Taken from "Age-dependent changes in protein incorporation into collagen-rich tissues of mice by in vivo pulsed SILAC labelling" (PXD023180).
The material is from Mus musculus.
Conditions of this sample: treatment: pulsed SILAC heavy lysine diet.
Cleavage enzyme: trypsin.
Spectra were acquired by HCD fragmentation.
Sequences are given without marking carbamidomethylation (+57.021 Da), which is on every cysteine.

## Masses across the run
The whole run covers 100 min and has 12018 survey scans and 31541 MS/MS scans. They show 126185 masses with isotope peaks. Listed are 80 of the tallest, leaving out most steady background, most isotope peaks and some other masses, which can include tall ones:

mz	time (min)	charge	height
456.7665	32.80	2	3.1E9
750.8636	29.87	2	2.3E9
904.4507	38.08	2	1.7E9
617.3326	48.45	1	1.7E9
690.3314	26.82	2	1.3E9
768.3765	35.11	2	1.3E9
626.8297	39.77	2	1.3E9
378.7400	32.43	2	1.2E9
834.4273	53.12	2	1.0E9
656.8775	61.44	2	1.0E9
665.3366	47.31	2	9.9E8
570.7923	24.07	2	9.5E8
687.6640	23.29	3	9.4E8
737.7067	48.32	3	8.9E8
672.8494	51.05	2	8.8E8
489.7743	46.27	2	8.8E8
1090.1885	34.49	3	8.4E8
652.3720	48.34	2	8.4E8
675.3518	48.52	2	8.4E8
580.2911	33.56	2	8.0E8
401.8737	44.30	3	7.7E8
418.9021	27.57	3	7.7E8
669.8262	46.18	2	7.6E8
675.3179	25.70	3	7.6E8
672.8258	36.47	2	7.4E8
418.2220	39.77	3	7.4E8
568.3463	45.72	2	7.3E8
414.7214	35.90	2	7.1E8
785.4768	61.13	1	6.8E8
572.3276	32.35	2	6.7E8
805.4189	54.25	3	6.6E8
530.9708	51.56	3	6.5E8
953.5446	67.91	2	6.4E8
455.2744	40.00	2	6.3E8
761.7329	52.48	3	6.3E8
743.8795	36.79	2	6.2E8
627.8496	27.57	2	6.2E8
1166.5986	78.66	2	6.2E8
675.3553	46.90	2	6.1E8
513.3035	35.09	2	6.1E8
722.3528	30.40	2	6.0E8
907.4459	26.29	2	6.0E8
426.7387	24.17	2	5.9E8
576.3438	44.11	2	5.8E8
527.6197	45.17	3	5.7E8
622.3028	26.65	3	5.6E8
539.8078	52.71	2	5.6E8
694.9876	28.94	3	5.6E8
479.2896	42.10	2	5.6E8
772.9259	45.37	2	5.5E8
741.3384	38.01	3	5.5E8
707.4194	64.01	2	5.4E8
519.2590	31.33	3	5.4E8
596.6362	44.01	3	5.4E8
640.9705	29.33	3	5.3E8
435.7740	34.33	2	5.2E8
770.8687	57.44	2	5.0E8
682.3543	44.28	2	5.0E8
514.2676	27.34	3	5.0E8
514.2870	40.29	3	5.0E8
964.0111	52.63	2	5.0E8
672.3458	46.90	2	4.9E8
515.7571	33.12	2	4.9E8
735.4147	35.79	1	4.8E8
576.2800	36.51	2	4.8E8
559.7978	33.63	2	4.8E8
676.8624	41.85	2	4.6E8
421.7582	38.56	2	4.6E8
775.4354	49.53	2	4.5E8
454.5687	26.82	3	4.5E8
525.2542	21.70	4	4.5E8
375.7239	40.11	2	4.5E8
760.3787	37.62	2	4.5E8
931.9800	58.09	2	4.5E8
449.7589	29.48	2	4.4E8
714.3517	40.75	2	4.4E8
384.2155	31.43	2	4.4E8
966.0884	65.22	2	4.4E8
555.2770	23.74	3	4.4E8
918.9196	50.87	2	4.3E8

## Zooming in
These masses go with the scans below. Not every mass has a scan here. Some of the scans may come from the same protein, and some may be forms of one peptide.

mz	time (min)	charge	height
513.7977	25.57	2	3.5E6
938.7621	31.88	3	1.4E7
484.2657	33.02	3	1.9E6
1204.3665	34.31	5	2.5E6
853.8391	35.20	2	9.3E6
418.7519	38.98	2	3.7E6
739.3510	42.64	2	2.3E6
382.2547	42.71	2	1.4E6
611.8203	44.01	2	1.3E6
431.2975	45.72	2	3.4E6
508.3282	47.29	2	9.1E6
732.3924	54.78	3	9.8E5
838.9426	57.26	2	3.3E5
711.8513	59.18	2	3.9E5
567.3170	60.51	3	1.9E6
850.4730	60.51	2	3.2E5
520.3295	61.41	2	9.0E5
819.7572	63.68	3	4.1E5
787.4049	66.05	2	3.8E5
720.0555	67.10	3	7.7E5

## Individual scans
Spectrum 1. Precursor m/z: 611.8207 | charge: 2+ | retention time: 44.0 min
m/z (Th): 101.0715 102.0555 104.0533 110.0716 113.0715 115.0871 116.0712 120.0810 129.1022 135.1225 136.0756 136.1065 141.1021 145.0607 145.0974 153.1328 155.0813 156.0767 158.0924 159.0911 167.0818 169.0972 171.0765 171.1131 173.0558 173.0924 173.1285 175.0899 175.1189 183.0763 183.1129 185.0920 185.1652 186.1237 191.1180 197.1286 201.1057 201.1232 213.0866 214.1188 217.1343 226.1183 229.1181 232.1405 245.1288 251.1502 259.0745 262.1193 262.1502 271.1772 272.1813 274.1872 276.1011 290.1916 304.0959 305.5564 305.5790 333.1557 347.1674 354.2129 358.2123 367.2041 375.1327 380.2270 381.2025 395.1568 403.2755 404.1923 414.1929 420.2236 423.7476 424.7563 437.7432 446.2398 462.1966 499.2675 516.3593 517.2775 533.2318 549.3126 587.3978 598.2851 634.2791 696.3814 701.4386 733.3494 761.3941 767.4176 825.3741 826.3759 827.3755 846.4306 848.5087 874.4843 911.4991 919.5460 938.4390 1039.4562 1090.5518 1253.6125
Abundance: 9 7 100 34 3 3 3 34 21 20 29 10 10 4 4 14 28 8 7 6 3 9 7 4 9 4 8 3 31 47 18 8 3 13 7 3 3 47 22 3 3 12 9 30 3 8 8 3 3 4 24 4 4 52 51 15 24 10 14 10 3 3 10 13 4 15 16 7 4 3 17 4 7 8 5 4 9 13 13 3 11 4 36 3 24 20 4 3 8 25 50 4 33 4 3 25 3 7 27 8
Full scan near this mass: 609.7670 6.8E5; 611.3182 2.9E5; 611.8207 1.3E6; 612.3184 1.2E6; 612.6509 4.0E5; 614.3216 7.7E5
Candidates, best first:
* DGMAFNALIHK[Label:13C(6)] (0.99)
Source protein: Spectrin beta chain, non-erythrocytic 1 (Sptbn1, Q62261)
Ion assignments: immonium M (104.0533); immonium H (110.0716); immonium F (120.0810); y1-H2O (135.1225); y1-NH3 (136.1065); a2 (145.0607); y1 (153.1328); b2 (173.0558); y2-H2O (272.1813); a3 (276.1011); y2 (290.1916); b3 (304.0959); int(AFN) (333.1557); b4 (375.1327); y3 (403.2755); int(AFNA) (404.1923); y7++ (424.7563); int(FNAL) (446.2398); y4 (516.3593); y9-NH3++ (517.2775); y5 (587.3978); y6 (701.4386); y7 (848.5087); y8 (919.5460)

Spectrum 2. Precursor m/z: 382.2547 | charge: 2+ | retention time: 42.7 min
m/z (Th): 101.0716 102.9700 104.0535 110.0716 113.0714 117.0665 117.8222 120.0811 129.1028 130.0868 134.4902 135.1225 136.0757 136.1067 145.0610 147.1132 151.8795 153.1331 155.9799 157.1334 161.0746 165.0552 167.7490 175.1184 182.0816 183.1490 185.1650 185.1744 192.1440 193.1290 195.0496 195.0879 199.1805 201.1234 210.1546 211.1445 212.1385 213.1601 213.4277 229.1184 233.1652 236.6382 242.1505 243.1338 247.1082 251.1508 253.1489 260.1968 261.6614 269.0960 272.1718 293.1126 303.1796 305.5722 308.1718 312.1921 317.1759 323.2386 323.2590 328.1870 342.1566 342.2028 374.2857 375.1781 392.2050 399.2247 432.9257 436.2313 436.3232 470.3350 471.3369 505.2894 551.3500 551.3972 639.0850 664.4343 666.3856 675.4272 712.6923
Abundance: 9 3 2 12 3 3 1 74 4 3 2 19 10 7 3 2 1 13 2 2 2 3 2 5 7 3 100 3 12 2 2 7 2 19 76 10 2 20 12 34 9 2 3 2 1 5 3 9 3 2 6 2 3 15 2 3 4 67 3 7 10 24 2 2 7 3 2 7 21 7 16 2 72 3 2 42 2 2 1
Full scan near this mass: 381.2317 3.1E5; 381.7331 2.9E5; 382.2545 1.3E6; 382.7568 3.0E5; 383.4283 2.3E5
Candidates, best first:
* VLDILGK[Label:13C(6)] (0.99)
Source protein: Nicotinamide phosphoribosyltransferase (Nampt, Q99KQ4)
Ion assignments: y1-H2O (135.1225); y1-NH3 (136.1067); y1 (153.1331); a2 (185.1650); y2-H2O (192.1440); y2-NH3 (193.1290); int(LD-CO) (201.1234); y2 (210.1546); b2 (213.1601); int(LD) (229.1184); y3 (323.2386); b3 (328.1870); int(LDI) (342.2028); int(DILG) (399.2247); y4 (436.3232); y5 (551.3500); y6 (664.4343)

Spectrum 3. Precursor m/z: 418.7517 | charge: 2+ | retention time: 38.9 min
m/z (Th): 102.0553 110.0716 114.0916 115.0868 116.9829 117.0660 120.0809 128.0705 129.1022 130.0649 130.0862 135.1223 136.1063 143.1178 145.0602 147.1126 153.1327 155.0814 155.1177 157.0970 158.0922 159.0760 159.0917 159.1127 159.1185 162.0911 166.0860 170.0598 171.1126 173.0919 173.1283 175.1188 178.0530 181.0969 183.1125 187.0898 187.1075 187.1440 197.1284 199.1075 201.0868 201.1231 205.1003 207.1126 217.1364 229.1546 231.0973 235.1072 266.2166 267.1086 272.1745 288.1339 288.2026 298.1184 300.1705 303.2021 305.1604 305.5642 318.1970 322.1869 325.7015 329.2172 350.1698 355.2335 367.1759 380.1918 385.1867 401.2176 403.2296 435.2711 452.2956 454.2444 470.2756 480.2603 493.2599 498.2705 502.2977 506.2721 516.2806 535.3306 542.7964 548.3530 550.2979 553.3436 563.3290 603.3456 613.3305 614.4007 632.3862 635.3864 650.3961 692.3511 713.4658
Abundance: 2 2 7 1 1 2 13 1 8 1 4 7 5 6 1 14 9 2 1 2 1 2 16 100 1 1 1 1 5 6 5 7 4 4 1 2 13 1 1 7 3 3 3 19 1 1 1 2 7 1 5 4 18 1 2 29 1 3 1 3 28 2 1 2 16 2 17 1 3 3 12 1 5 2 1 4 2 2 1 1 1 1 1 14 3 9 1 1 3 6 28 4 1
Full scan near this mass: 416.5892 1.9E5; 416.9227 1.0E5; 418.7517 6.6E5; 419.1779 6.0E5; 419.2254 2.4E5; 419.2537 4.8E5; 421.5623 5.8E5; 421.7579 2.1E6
Candidates, best first:
* SVPTWLK[Label:13C(6)] (0.99)
Source protein: Small ribosomal subunit protein uS15 (Rps13, P62301)
Ion assignments: y1-H2O (135.1223); y1-NH3 (136.1063); y1 (153.1327); immonium W (159.0917); a2 (159.1127); int(PT-CO) (171.1126); int(PT-H2O) (181.0969); b2 (187.1075); int(VP) (197.1284); int(PT) (199.1075); y2 (266.2166); int(WL-CO) (272.1745); int(TW) (288.1339); int(WL) (300.1705); y5++ (325.7015); int(PTW-H2O) (367.1759); int(PTW) (385.1867); int(TWL) (401.2176); y3-NH3 (435.2711); y3 (452.2956); int(PTWL) (498.2705); y4-H2O (535.3306); y4 (553.3436); y5-H2O (632.3862); y5 (650.3961)

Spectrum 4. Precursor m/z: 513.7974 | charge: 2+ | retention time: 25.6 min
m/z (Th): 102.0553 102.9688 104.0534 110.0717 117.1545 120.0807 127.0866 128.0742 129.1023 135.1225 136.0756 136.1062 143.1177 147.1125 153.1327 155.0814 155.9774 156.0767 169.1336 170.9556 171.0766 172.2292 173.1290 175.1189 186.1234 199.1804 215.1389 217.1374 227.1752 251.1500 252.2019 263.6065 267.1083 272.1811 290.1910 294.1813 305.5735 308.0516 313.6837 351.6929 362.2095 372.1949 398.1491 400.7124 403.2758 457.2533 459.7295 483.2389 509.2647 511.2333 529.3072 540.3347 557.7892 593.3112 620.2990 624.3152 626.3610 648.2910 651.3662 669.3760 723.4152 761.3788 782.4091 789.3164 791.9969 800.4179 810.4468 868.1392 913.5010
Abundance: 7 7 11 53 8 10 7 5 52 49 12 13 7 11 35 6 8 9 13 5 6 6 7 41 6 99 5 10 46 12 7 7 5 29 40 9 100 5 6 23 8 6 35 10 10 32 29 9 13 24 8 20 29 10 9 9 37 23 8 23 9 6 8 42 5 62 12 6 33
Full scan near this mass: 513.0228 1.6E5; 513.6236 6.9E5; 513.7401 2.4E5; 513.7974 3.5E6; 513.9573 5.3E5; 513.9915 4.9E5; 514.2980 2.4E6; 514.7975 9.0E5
Candidates, best first:
* ILMEHIHK[Label:13C(6)] (0.99)
Source protein: Large ribosomal subunit protein eL19 (Rpl19, P84099)
Ion assignments: immonium E (102.0553); immonium M (104.0534); immonium H (110.0717); y1-H2O (135.1225); y1-NH3 (136.1062); y1 (153.1327); a2 (199.1804); b2 (227.1752); y2-H2O (272.1811); y2 (290.1910); int(MEH) (398.1491); y6++ (400.7124); y3 (403.2758); y7++ (457.2533); int(LMEH) (511.2333); y4 (540.3347); b5 (624.3152); y5-H2O (651.3662); y5 (669.3760); y6-H2O (782.4091); y6 (800.4179); y7 (913.5010)

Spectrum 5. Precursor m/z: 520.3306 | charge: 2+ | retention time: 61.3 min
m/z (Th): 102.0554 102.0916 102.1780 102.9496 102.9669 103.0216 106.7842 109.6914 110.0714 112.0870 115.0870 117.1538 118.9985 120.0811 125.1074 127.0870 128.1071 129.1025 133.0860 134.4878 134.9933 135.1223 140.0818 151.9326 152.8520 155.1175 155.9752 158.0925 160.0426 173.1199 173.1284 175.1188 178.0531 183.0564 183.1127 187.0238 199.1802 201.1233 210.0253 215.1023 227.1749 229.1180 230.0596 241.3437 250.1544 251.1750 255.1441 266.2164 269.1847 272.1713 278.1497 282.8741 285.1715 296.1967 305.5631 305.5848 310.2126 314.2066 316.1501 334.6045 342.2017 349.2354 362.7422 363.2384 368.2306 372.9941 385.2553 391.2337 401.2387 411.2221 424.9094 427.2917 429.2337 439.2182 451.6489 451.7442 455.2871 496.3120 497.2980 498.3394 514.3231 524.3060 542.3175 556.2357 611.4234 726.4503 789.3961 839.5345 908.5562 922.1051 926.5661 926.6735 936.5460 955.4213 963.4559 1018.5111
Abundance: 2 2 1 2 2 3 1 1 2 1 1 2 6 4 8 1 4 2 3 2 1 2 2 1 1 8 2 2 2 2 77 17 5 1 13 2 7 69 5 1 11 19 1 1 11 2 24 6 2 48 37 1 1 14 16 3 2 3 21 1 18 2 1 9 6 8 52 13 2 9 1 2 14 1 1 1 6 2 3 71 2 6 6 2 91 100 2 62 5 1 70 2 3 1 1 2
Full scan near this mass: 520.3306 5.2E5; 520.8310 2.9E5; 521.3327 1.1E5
Candidates, best first:
* LSLDLLLPR (0.99)
Source protein: Carbohydrate sulfotransferase 5 (Chst5, Q9QUP4)
Ion assignments: immonium R-NH3 (112.0870); y1-NH3 (158.0925); a2 (173.1284); y1 (175.1188); b2-H2O (183.1127); int(LL-CO) (199.1802); b2 (201.1233); int(LL) (227.1749); int(LD) (229.1180); y2-NH3 (255.1441); y2 (272.1713); b3-H2O (296.1967); b3 (314.2066); int(SLD) (316.1501); int(LDL) (342.2017); y3-NH3 (368.2306); y3 (385.2553); a4 (401.2387); b4-H2O (411.2221); b4 (429.2337); int(LDLL) (455.2871); y4 (498.3394); a5 (514.3231); b5-H2O (524.3060); b5 (542.3175); y5 (611.4234); y6 (726.4503); y7 (839.5345); y8-H2O (908.5562); y8 (926.5661)

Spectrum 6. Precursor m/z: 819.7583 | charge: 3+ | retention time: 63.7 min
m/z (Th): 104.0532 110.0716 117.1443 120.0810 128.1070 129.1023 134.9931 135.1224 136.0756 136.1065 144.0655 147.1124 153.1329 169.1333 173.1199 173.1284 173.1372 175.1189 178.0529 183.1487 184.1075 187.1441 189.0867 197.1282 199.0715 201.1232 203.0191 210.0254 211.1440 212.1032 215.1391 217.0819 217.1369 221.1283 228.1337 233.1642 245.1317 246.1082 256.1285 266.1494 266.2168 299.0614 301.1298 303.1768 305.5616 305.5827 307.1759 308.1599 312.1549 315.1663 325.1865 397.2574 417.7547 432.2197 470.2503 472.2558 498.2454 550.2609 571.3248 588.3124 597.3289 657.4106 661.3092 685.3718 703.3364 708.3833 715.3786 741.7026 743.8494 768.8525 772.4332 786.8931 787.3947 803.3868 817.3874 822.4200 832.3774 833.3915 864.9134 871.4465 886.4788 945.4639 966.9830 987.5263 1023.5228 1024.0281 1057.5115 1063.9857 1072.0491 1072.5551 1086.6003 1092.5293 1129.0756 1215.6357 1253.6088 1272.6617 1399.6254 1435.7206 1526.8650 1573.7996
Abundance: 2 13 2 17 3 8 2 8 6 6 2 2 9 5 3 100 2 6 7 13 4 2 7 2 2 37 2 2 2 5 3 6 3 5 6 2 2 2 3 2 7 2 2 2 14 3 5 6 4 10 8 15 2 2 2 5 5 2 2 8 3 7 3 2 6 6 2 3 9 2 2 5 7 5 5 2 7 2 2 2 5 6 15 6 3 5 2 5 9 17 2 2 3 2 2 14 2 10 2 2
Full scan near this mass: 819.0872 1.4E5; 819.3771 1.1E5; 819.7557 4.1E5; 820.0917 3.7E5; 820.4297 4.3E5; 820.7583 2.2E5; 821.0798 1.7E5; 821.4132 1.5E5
Candidates, best first:
* SINPLGGFVHYGEVTNDFIMLK[Label:13C(6)] (0.99)
Source protein: Large ribosomal subunit protein uL3 (Rpl3, P27659)
Ion assignments: immonium M (104.0532); immonium H (110.0716); immonium F (120.0810); y1-H2O (135.1224); immonium Y (136.0756); y1-NH3 (136.1065); y1 (153.1329); a2 (173.1284); int(PL-CO) (183.1487); int(NP-CO) (184.1075); b2 (201.1232); int(PL) (211.1440); int(NP) (212.1032); int(IM-CO) (217.1369); int(IN) (228.1337); int(IM) (245.1317); y2 (266.2168); int(HY) (301.1298); b3 (315.1663); int(INP) (325.1865); y3 (397.2574); int(PLGGF) (472.2558); int(PLGGFV) (571.3248); y5 (657.4106); y6 (772.4332); y13++ (786.8931); y13++ isotope (787.3947); y7 (886.4788); y17++ (966.9830); y8 (987.5263); y18++ (1023.5228); y18++ isotope (1024.0281); y19++ (1072.0491); y19++ isotope (1072.5551); y9 (1086.6003); y20++ (1129.0756); y10 (1215.6357); y11 (1272.6617); y12 (1435.7206)

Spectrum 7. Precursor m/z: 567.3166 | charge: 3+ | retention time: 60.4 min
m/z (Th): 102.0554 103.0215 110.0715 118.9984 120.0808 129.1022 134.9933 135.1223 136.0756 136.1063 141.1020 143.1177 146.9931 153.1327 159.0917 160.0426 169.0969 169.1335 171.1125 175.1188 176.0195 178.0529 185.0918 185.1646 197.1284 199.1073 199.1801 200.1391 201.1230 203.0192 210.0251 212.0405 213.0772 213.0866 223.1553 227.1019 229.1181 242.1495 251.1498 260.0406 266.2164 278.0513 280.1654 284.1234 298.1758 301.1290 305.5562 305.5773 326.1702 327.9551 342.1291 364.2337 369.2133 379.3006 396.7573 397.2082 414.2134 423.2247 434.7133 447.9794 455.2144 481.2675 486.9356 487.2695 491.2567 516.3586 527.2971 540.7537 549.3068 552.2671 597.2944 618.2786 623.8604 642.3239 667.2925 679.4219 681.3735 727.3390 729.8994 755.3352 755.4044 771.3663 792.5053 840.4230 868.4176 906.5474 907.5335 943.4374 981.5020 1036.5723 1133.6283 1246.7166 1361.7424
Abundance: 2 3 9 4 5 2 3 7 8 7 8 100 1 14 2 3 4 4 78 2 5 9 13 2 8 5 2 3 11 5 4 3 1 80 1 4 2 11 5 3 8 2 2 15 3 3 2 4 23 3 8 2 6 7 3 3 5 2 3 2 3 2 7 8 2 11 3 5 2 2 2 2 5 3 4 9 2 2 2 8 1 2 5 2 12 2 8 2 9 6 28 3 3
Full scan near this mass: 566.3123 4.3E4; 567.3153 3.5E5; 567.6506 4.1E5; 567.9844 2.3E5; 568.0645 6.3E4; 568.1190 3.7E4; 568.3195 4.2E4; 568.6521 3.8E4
Candidates, best first:
* GLAPDLPEDLYHLIK[Label:13C(6)] (0.99)
Source protein: Small ribosomal subunit protein uS15 (Rps13, P62301)
Ion assignments: immonium E (102.0554); immonium H (110.0715); y1-H2O (135.1223); immonium Y (136.0756); y1-NH3 (136.1063); int(AP-CO) (141.1020); a2 (143.1177); y1 (153.1327); int(AP) (169.0969); b2 (171.1125); int(PD-CO) (185.0918); int(PE-CO) (199.1073); int(DL-CO) (201.1230); int(PD) (213.0866); int(HL-CO) (223.1553); int(PE) (227.1019); int(DL) (229.1181); b3 (242.1495); int(HL) (251.1498); y2 (266.2164); int(APD) (284.1234); int(YH) (301.1290); int(PDL) (326.1702); int(PED) (342.1291); int(HLI) (364.2337); y3 (379.3006); y6++ (396.7573); int(LAPD) (397.2082); int(LYH) (414.2134); int(PDLP) (423.2247); int(DLPE) (455.2144); y12+++ (486.9356); y12+++ isotope (487.2695); y4 (516.3586); int(LYHL) (527.2971); b6-H2O (549.3068); int(PDLPE) (552.2671); int(PEDLY) (618.2786); y10++ (623.8604); int(PDLPED) (667.2925); y5 (679.4219); y11++ (681.3735); y12++ (729.8994); int(PEDLYH) (755.3352); y6 (792.5053); y7 (907.5335); y8 (1036.5723); y9 (1133.6283); y10 (1246.7166); y11 (1361.7424)

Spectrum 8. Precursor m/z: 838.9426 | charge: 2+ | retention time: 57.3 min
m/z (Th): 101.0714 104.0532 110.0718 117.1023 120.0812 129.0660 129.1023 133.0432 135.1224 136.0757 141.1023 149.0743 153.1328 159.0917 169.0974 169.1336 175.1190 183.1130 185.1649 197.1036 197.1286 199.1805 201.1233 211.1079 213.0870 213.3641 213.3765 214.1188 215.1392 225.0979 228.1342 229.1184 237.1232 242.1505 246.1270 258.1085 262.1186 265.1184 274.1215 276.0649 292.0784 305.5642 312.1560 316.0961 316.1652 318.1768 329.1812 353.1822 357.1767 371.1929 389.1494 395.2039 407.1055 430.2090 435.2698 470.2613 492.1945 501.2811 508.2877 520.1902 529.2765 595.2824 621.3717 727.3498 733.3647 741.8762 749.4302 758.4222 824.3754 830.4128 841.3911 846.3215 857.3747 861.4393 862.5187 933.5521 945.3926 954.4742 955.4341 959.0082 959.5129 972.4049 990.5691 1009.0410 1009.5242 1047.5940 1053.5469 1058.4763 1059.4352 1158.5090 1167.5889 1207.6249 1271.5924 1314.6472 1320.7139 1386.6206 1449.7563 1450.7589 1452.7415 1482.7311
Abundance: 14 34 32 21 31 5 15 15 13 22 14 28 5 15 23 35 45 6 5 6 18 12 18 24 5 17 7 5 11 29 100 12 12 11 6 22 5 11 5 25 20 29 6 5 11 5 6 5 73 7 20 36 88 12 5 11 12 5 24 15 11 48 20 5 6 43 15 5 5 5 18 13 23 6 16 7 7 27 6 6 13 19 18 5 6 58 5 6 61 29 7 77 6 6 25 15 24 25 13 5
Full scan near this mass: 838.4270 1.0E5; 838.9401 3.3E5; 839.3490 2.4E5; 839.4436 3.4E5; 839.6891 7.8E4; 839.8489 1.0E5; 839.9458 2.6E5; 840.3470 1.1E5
Candidates, best first:
* VQELCGGALQLLGYR (0.99)
Source protein: Carbohydrate sulfotransferase 5 (Chst5, Q9QUP4)
Ion assignments: immonium Q (101.0714); immonium C(cam) (133.0432); immonium Y (136.0757); y1 (175.1190); b2-NH3 (211.1079); b2 (228.1342); int(GAL) (242.1505); a3 (329.1812); int(QEL-H2O) (353.1822); b3 (357.1767); int(QEL) (371.1929); y3 (395.2039); b4 (470.2613); y4 (508.2877); y5 (621.3717); y6 (749.4302); y7 (862.5187); y8 (933.5521); y9 (990.5691); y10 (1047.5940); y11 (1207.6249); y12 (1320.7139); y13 (1449.7563); y13 isotope (1450.7589)

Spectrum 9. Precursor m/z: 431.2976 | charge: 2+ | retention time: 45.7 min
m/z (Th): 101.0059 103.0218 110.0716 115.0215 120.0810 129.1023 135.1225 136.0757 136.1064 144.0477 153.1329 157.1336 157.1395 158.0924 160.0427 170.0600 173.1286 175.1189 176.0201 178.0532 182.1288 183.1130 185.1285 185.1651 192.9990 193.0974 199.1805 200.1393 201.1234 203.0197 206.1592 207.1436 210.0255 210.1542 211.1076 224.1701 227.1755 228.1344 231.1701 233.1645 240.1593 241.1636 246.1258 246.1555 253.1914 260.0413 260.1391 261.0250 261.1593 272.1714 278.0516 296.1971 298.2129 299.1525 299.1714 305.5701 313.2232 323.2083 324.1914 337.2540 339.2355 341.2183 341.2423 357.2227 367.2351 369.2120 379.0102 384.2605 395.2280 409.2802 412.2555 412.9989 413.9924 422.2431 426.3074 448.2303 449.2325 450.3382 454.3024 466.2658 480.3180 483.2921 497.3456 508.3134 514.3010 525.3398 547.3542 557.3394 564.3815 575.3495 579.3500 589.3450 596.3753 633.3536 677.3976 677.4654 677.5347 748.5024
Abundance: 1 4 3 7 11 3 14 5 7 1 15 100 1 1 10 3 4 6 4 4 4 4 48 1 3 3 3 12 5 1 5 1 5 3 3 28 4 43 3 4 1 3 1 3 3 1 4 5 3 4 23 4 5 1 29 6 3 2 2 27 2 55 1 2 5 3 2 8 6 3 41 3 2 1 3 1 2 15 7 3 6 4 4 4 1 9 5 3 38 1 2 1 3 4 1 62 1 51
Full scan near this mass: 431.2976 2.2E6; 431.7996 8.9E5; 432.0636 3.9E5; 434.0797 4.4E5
Candidates, best first:
* LAINLLAK[Label:13C(6)] (0.99)
Source protein: Epidermal growth factor receptor kinase substrate 8-like protein 2 (Eps8l2, Q99K30)
Ion assignments: y1-H2O (135.1225); y1-NH3 (136.1064); y1 (153.1329); a2 (157.1336); b2 (185.1285); int(LL-CO) (199.1805); int(IN-CO) (200.1393); y2-H2O (206.1592); y2-NH3 (207.1436); y2 (224.1701); int(LL) (227.1755); int(IN) (228.1344); b3 (298.2129); int(AIN) (299.1714); y3 (337.2540); y6++ (339.2355); int(INL) (341.2183); a4 (384.2605); b4-NH3 (395.2280); b4 (412.2555); y4 (450.3382); int(INLL) (454.3024); a5 (497.3456); b5-NH3 (508.3134); b5 (525.3398); y5-NH3 (547.3542); y5 (564.3815); y6 (677.4654); y7 (748.5024)

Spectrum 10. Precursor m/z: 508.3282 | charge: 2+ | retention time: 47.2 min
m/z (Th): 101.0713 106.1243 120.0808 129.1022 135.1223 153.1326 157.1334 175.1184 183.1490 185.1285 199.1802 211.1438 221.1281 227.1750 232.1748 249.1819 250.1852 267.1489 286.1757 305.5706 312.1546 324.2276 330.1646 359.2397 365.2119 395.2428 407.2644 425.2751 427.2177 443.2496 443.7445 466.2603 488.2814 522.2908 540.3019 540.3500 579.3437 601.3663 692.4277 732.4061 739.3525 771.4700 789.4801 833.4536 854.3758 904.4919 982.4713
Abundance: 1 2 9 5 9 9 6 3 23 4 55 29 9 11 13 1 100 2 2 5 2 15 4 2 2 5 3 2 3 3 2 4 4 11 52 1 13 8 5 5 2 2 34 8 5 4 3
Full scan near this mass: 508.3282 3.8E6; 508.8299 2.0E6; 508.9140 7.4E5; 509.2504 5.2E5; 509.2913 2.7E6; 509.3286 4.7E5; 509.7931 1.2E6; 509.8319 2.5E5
Candidates, best first:
* IIPLLTDPK[Label:13C(6)] (0.99)
Source protein: Epoxide hydrolase 1 (Ephx1, Q9D379)
Ion assignments: y1-H2O (135.1223); y1 (153.1326); int(IP-CO) (183.1490); a2 (199.1802); int(IP) (211.1438); b2 (227.1750); y2-H2O (232.1748); y2 (250.1852); int(LTD-H2O) (312.1546); b3 (324.2276); int(LTD) (330.1646); y3 (365.2119); y7++ (395.2428); int(PLLT) (425.2751); int(LTDP) (427.2177); int(LLTD) (443.2496); y4 (466.2603); int(PLLTD) (540.3019); y5 (579.3437); y6 (692.4277); y7-H2O (771.4700); y7 (789.4801)

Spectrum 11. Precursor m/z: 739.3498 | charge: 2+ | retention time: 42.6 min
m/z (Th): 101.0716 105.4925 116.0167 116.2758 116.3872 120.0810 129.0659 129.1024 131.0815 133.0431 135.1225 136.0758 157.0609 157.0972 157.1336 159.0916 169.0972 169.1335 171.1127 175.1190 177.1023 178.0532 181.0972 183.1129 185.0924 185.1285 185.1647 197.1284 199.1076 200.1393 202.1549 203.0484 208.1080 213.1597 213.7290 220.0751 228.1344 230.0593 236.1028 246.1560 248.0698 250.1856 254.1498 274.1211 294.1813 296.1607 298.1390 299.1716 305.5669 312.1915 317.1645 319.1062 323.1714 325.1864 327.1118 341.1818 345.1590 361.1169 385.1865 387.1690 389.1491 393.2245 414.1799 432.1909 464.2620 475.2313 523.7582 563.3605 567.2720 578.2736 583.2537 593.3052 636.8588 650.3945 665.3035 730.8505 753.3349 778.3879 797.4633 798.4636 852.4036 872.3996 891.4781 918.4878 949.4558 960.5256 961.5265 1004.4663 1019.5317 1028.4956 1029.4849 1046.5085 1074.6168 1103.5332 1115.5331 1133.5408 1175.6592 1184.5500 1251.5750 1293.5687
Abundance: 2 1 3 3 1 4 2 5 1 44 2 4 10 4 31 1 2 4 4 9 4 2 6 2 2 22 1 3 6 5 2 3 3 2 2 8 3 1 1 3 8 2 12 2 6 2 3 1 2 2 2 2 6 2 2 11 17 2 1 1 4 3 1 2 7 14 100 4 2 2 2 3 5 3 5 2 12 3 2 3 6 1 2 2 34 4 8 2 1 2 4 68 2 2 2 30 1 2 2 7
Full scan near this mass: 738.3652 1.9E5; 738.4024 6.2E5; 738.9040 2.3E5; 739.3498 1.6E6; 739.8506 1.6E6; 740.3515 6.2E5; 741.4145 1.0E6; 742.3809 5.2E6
Candidates, best first:
* ALCSPPVCEAFAR (0.99)
Source protein: Carbohydrate sulfotransferase 5 (Chst5, Q9QUP4)
Ion assignments: immonium F (120.0810); immonium C(cam) (133.0431); int(SP-CO) (157.0972); a2 (157.1336); int(PV-CO) (169.1335); y1 (175.1190); int(SP) (185.0924); b2 (185.1285); int(PV) (197.1284); int(CS-CO) (220.0751); int(CS-H2O) (230.0593); y2 (246.1560); int(CS) (248.0698); int(LC) (274.1211); int(PPV) (294.1813); a3 (317.1645); b3 (345.1590); int(CEA) (361.1169); int(VCE) (389.1491); y3 (393.2245); b4-H2O (414.1799); b4 (432.1909); y4 (464.2620); y8++ (475.2313); y9++ (523.7582); y10++ (567.2720); int(PPVCE) (583.2537); y5 (593.3052); y6 (753.3349); y7 (852.4036); y8 (949.4558); y9-H2O (1028.4956); y9-NH3 (1029.4849); y9 (1046.5085); y10-H2O (1115.5331); y10 (1133.5408); y11 (1293.5687)

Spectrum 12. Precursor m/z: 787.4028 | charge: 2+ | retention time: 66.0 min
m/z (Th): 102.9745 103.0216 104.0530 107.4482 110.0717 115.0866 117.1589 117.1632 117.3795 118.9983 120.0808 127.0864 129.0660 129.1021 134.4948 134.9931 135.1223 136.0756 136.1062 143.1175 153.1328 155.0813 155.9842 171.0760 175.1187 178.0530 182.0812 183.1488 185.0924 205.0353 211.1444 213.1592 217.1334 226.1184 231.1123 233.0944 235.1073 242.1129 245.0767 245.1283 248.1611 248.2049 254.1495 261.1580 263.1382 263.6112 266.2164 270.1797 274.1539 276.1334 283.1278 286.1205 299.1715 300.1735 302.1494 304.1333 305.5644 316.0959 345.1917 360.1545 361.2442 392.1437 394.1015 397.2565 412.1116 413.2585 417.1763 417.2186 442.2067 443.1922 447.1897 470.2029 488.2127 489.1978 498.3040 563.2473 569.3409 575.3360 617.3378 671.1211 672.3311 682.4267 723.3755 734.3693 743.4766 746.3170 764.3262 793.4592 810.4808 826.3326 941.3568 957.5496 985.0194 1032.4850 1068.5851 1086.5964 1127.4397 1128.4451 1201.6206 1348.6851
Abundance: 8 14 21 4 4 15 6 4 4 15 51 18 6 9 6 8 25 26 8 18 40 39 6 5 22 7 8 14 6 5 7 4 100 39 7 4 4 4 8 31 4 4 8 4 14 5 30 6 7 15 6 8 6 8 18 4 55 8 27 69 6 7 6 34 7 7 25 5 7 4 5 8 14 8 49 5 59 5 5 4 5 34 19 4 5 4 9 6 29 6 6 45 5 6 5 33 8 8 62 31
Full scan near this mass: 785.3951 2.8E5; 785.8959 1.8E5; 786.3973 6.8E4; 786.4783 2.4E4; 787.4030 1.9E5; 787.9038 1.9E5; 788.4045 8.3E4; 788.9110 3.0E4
Candidates, best first:
* AGPFDEFQIATMLK[Label:13C(6)] (0.99)
Source protein: Serine/threonine-protein kinase 26 (Stk26, Q99JT2)
Ion assignments: immonium M (104.0530); immonium F (120.0808); int(GP-CO) (127.0864); b2 (129.0660); y1-H2O (135.1223); y1-NH3 (136.1062); y1 (153.1328); int(GP) (155.0813); int(PF-CO) (217.1334); b3 (226.1184); int(TM) (233.0944); int(DE) (245.0767); int(PF) (245.1283); y2-H2O (248.2049); y2 (266.2164); int(FQ) (276.1334); int(ATM-H2O) (286.1205); int(GPF) (302.1494); int(ATM) (304.1333); int(PFD) (360.1545); int(FDE) (392.1437); y3 (397.2565); int(GPFD) (417.1763); int(IATM) (417.2186); b5-H2O (470.2029); b5 (488.2127); int(PFDE) (489.1978); y4 (498.3040); y5 (569.3409); y6 (682.4267); y12++ (723.3755); b7-H2O (746.3170); b7 (764.3262); y7-NH3 (793.4592); y7 (810.4808); y8 (957.5496); y9-H2O (1068.5851); y9 (1086.5964); y10 (1201.6206); y11 (1348.6851)

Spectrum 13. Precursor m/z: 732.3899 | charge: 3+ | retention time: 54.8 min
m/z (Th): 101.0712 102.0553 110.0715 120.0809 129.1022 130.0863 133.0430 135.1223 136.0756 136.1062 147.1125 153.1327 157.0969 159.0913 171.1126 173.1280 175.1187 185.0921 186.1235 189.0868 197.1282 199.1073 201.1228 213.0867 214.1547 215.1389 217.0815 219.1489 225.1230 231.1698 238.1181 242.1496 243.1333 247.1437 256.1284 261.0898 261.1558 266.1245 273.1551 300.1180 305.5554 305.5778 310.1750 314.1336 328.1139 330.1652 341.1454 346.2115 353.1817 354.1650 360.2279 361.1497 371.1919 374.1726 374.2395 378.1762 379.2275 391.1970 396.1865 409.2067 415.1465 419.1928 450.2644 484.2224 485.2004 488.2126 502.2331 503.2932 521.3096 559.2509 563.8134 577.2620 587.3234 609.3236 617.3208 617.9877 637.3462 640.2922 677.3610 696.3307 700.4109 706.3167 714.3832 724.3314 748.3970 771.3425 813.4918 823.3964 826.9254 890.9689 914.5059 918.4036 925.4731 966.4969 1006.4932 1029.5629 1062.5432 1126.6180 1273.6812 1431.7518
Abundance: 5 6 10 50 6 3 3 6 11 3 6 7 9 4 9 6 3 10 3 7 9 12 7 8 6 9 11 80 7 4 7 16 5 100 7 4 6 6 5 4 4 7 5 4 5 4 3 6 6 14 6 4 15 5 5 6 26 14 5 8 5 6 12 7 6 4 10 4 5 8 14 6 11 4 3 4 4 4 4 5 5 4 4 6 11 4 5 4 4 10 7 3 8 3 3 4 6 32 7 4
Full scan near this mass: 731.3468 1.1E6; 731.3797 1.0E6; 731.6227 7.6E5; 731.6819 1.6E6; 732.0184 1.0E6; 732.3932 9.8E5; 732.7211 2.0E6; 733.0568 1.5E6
Candidates, best first:
* VFVPTGYSAFPSEILHAPEK[Label:13C(6)] (0.99)
Source protein: Epoxide hydrolase 1 (Ephx1, Q9D379)
Ion assignments: immonium E (102.0553); immonium H (110.0715); immonium F (120.0809); y1-H2O (135.1223); immonium Y (136.0756); y1-NH3 (136.1062); y1 (153.1327); int(PS-CO) (157.0969); int(PT-CO) (171.1126); int(PS) (185.0921); int(SE-CO) (189.0868); int(VP) (197.1282); int(PT) (199.1073); int(EI-CO) (215.1389); int(SE) (217.0815); a2 (219.1489); int(EI-H2O) (225.1230); int(PTG-H2O) (238.1181); int(EI) (243.1333); b2 (247.1437); int(PTG) (256.1284); int(PSE) (314.1336); int(SEI) (330.1652); b3 (346.2115); y3 (379.2275); int(PTGY) (419.1928); y4 (450.2644); y10++ (563.8134); int(PTGYSA) (577.2620); y5 (587.3234); y17+++ (617.3208); y11++ (637.3462); int(PSEILH) (677.3610); y6 (700.4109); y7 (813.4918); y17++ (925.4731); y18-NH3++ (966.4969); y9 (1029.5629); y10 (1126.6180); y11 (1273.6812); y13 (1431.7518)

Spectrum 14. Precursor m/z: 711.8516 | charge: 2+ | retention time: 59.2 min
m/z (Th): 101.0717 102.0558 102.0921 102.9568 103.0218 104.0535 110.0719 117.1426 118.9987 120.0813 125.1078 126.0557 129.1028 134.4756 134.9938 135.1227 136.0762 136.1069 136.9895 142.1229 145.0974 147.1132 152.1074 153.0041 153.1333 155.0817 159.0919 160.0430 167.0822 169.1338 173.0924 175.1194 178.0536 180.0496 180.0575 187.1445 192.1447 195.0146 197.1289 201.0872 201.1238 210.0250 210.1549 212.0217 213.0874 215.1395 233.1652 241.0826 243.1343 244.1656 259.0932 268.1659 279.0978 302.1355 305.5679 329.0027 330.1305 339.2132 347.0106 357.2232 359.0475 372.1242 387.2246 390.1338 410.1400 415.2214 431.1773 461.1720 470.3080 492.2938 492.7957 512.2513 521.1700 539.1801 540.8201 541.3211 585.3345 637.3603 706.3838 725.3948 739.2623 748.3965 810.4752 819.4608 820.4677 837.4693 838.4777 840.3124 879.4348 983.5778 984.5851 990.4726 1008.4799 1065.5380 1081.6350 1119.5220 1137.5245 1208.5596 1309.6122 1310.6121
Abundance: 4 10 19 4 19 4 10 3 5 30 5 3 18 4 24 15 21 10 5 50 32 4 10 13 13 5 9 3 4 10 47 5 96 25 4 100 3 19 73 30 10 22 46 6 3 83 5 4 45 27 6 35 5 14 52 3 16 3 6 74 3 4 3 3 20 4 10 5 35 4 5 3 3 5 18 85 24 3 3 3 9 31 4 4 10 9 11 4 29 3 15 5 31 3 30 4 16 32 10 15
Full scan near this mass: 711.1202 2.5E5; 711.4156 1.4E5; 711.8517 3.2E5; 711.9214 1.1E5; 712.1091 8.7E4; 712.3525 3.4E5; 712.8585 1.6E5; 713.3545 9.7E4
Candidates, best first:
* ITAEEMYDIFGK[Label:13C(6)] (0.99)
Source protein: Splicing factor 3B subunit 6 (Sf3b6, P59708)
Ion assignments: immonium E (102.0558); immonium M (104.0535); immonium F (120.0813); y1-H2O (135.1227); immonium Y (136.0762); y1-NH3 (136.1069); int(TA-CO) (145.0974); y1 (153.1333); int(TA-H2O) (155.0817); int(TA) (173.0924); a2 (187.1445); y2-H2O (192.1447); b2-H2O (197.1289); int(AE) (201.0872); y2 (210.1549); b2 (215.1395); int(EE-H2O) (241.0826); int(EE) (259.0932); b3-H2O (268.1659); int(YD) (279.0978); int(TAE) (302.1355); int(AEE) (330.1305); y3-H2O (339.2132); y3 (357.2232); int(EEM-H2O) (372.1242); a4 (387.2246); int(EEM) (390.1338); int(MYD) (410.1400); b4 (415.2214); int(TAEE) (431.1773); int(AEEM) (461.1720); y4 (470.3080); int(EMYD) (539.1801); y5 (585.3345); y6 (748.3965); y7 (879.4348); y8-H2O (990.4726); y8 (1008.4799); y9-H2O (1119.5220); y9 (1137.5245); y10 (1208.5596); y11 (1309.6122); y11 isotope (1310.6121)

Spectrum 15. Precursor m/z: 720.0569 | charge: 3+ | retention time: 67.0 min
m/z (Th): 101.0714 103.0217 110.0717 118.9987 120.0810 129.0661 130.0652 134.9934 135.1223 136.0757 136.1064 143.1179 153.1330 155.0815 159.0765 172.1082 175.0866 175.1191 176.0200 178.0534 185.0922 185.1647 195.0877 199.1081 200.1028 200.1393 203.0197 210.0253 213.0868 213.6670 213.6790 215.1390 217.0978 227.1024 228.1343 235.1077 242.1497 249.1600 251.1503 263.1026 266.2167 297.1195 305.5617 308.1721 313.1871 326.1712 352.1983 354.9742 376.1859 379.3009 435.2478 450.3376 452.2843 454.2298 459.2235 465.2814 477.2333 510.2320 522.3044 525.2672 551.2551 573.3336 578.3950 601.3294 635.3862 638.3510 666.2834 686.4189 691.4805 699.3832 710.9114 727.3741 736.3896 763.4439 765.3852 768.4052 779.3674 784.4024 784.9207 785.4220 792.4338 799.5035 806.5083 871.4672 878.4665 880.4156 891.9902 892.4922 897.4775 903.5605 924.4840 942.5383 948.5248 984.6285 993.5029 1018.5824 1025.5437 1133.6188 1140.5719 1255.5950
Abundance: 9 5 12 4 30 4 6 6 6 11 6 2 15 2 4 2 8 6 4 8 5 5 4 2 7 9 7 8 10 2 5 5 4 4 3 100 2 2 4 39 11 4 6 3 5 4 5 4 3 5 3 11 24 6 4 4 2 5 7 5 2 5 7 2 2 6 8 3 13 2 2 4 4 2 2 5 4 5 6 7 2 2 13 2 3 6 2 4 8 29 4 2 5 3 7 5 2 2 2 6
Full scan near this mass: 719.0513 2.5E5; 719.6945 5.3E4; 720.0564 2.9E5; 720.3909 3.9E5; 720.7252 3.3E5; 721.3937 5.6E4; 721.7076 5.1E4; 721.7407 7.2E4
Candidates, best first:
* DFLTLHGLQDDPDLQALLK[Label:13C(6)] (0.99)
Source protein: 1-phosphatidylinositol 4,5-bisphosphate phosphodiesterase delta-1 (Plcd1, Q8R3B1)
Ion assignments: immonium Q (101.0714); immonium H (110.0717); immonium F (120.0810); y1-H2O (135.1223); y1-NH3 (136.1064); y1 (153.1330); int(QA-CO) (172.1082); int(DP-CO) (185.0922); int(HG) (195.0877); int(QA) (200.1028); int(DP) (213.0868); int(LT) (215.1390); a2 (235.1077); int(LQ) (242.1497); int(LH) (251.1503); b2 (263.1026); y2 (266.2167); int(LHG) (308.1721); int(LQA) (313.1871); int(PDL) (326.1712); int(TLH) (352.1983); b3 (376.1859); y3 (379.3009); y4 (450.3376); y8++ (452.2843); int(PDLQ) (454.2298); b4-H2O (459.2235); int(LTLH) (465.2814); b4 (477.2333); int(PDLQA) (525.2672); y5 (578.3950); int(PDLQAL) (638.3510); y6 (691.4805); a6 (699.3832); b6 (727.3741); b7 (784.4024); y14++ (784.9207); y14++ isotope (785.4220); y7 (806.5083); y16++ (891.9902); y16++ isotope (892.4922); b8 (897.4775); y8 (903.5605); y17++ (948.5248); y9 (1018.5824); b9 (1025.5437); y10 (1133.6188); b10 (1140.5719); b11 (1255.5950)

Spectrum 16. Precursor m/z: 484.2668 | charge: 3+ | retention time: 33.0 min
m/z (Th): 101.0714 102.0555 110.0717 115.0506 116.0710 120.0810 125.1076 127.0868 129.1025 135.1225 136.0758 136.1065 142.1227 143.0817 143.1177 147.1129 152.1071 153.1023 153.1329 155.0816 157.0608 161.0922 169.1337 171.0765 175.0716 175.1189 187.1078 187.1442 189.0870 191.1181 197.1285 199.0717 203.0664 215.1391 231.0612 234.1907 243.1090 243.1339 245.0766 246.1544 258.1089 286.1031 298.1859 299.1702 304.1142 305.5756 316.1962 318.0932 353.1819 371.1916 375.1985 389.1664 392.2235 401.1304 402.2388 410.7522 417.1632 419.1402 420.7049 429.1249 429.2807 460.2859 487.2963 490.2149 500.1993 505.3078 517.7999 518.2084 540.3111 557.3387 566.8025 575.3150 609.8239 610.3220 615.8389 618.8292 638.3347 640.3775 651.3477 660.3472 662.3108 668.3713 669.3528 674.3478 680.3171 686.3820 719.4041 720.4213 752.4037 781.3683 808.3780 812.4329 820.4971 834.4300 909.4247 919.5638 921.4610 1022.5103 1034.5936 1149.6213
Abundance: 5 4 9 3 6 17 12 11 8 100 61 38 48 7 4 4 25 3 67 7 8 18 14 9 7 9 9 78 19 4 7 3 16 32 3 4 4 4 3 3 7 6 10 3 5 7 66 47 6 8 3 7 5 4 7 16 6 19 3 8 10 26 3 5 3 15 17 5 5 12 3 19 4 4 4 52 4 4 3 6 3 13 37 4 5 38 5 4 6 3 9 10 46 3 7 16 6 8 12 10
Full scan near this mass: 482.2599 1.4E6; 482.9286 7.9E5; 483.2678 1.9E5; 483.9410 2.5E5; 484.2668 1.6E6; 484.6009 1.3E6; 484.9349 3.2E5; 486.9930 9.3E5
Candidates, best first:
* LTSDDVK[Label:13C(6)]EQIYK[Label:13C(6)] (0.99)
Source protein: Small ribosomal subunit protein uS15 (Rps13, P62301)
Ion assignments: immonium Q (101.0714); immonium E (102.0555); y1-H2O (135.1225); immonium Y (136.0758); y1-NH3 (136.1065); y1 (153.1329); int(TS-CO) (161.0922); int(TS-H2O) (171.0765); int(SD-CO) (175.0716); a2 (187.1442); int(TS) (189.0870); b2-H2O (197.1285); int(SD) (203.0664); b2 (215.1391); int(DD) (231.0612); int(VK[Label:13C(6)]) (234.1907); int(EQ) (258.1089); int(TSD-H2O) (286.1031); y2-H2O (298.1859); y2-NH3 (299.1702); int(TSD) (304.1142); y2 (316.1962); int(SDD) (318.0932); int(EQI-H2O) (353.1819); int(EQI) (371.1916); int(K[Label:13C(6)]EQ) (392.2235); y6-NH3++ (402.2388); y6++ (410.7522); int(SDDV) (417.1632); int(TSDD) (419.1402); y3 (429.2807); y7++ (460.2859); int(K[Label:13C(6)]EQI) (505.3078); y8++ (517.7999); y4-NH3 (540.3111); y4 (557.3387); y9-NH3++ (566.8025); y9++ (575.3150); y10-H2O++ (609.8239); y10-NH3++ (610.3220); y10++ (618.8292); y11-H2O++ (660.3472); y5-H2O (668.3713); y11++ (669.3528); y5 (686.3820); y6 (820.4971); y7 (919.5638); b9 (1022.5103); y8 (1034.5936); y9 (1149.6213)

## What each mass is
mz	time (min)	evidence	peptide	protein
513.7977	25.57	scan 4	ILMEHIHK[Label:13C(6)]	Rpl19
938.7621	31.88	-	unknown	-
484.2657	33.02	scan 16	LTSDDVK[Label:13C(6)]EQIYK[Label:13C(6)]	Rps13
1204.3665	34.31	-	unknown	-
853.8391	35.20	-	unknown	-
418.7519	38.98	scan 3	SVPTWLK[Label:13C(6)]	Rps13
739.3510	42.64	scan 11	ALCSPPVCEAFAR	Chst5
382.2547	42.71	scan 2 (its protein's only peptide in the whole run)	VLDILGK[Label:13C(6)]	Nampt (rests on one peptide)
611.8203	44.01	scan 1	DGMAFNALIHK[Label:13C(6)]	Sptbn1
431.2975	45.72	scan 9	LAINLLAK[Label:13C(6)]	Eps8l2
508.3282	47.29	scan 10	IIPLLTDPK[Label:13C(6)]	Ephx1
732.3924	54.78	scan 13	VFVPTGYSAFPSEILHAPEK[Label:13C(6)]	Ephx1
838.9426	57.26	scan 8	VQELCGGALQLLGYR	Chst5
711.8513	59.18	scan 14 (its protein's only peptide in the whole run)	ITAEEMYDIFGK[Label:13C(6)]	Sf3b6 (rests on one peptide)
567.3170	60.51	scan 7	GLAPDLPEDLYHLIK[Label:13C(6)]	Rps13
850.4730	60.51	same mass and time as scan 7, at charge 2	GLAPDLPEDLYHLIK[Label:13C(6)]	Rps13
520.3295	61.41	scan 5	LSLDLLLPR	Chst5
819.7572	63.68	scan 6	SINPLGGFVHYGEVTNDFIMLK[Label:13C(6)]	Rpl3
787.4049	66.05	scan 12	AGPFDEFQIATMLK[Label:13C(6)]	Stk26
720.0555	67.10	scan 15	DFLTLHGLQDDPDLQALLK[Label:13C(6)]	Plcd1

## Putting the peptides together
- Scans 3, 7 and 16: 3 peptides of Small ribosomal subunit protein uS15 (Rps13, P62301). These scans cover residues 21-39 and 79-93 of its 151 residues.
- Scans 5, 8 and 11: 3 peptides of Carbohydrate sulfotransferase 5 (Chst5, Q9QUP4). These scans cover residues 128-140, 345-359 and 370-378 of its 395 residues.
- Scans 10 and 13: 2 peptides of Epoxide hydrolase 1 (Ephx1, Q9D379). These scans cover residues 160-168 and 392-411 of its 455 residues.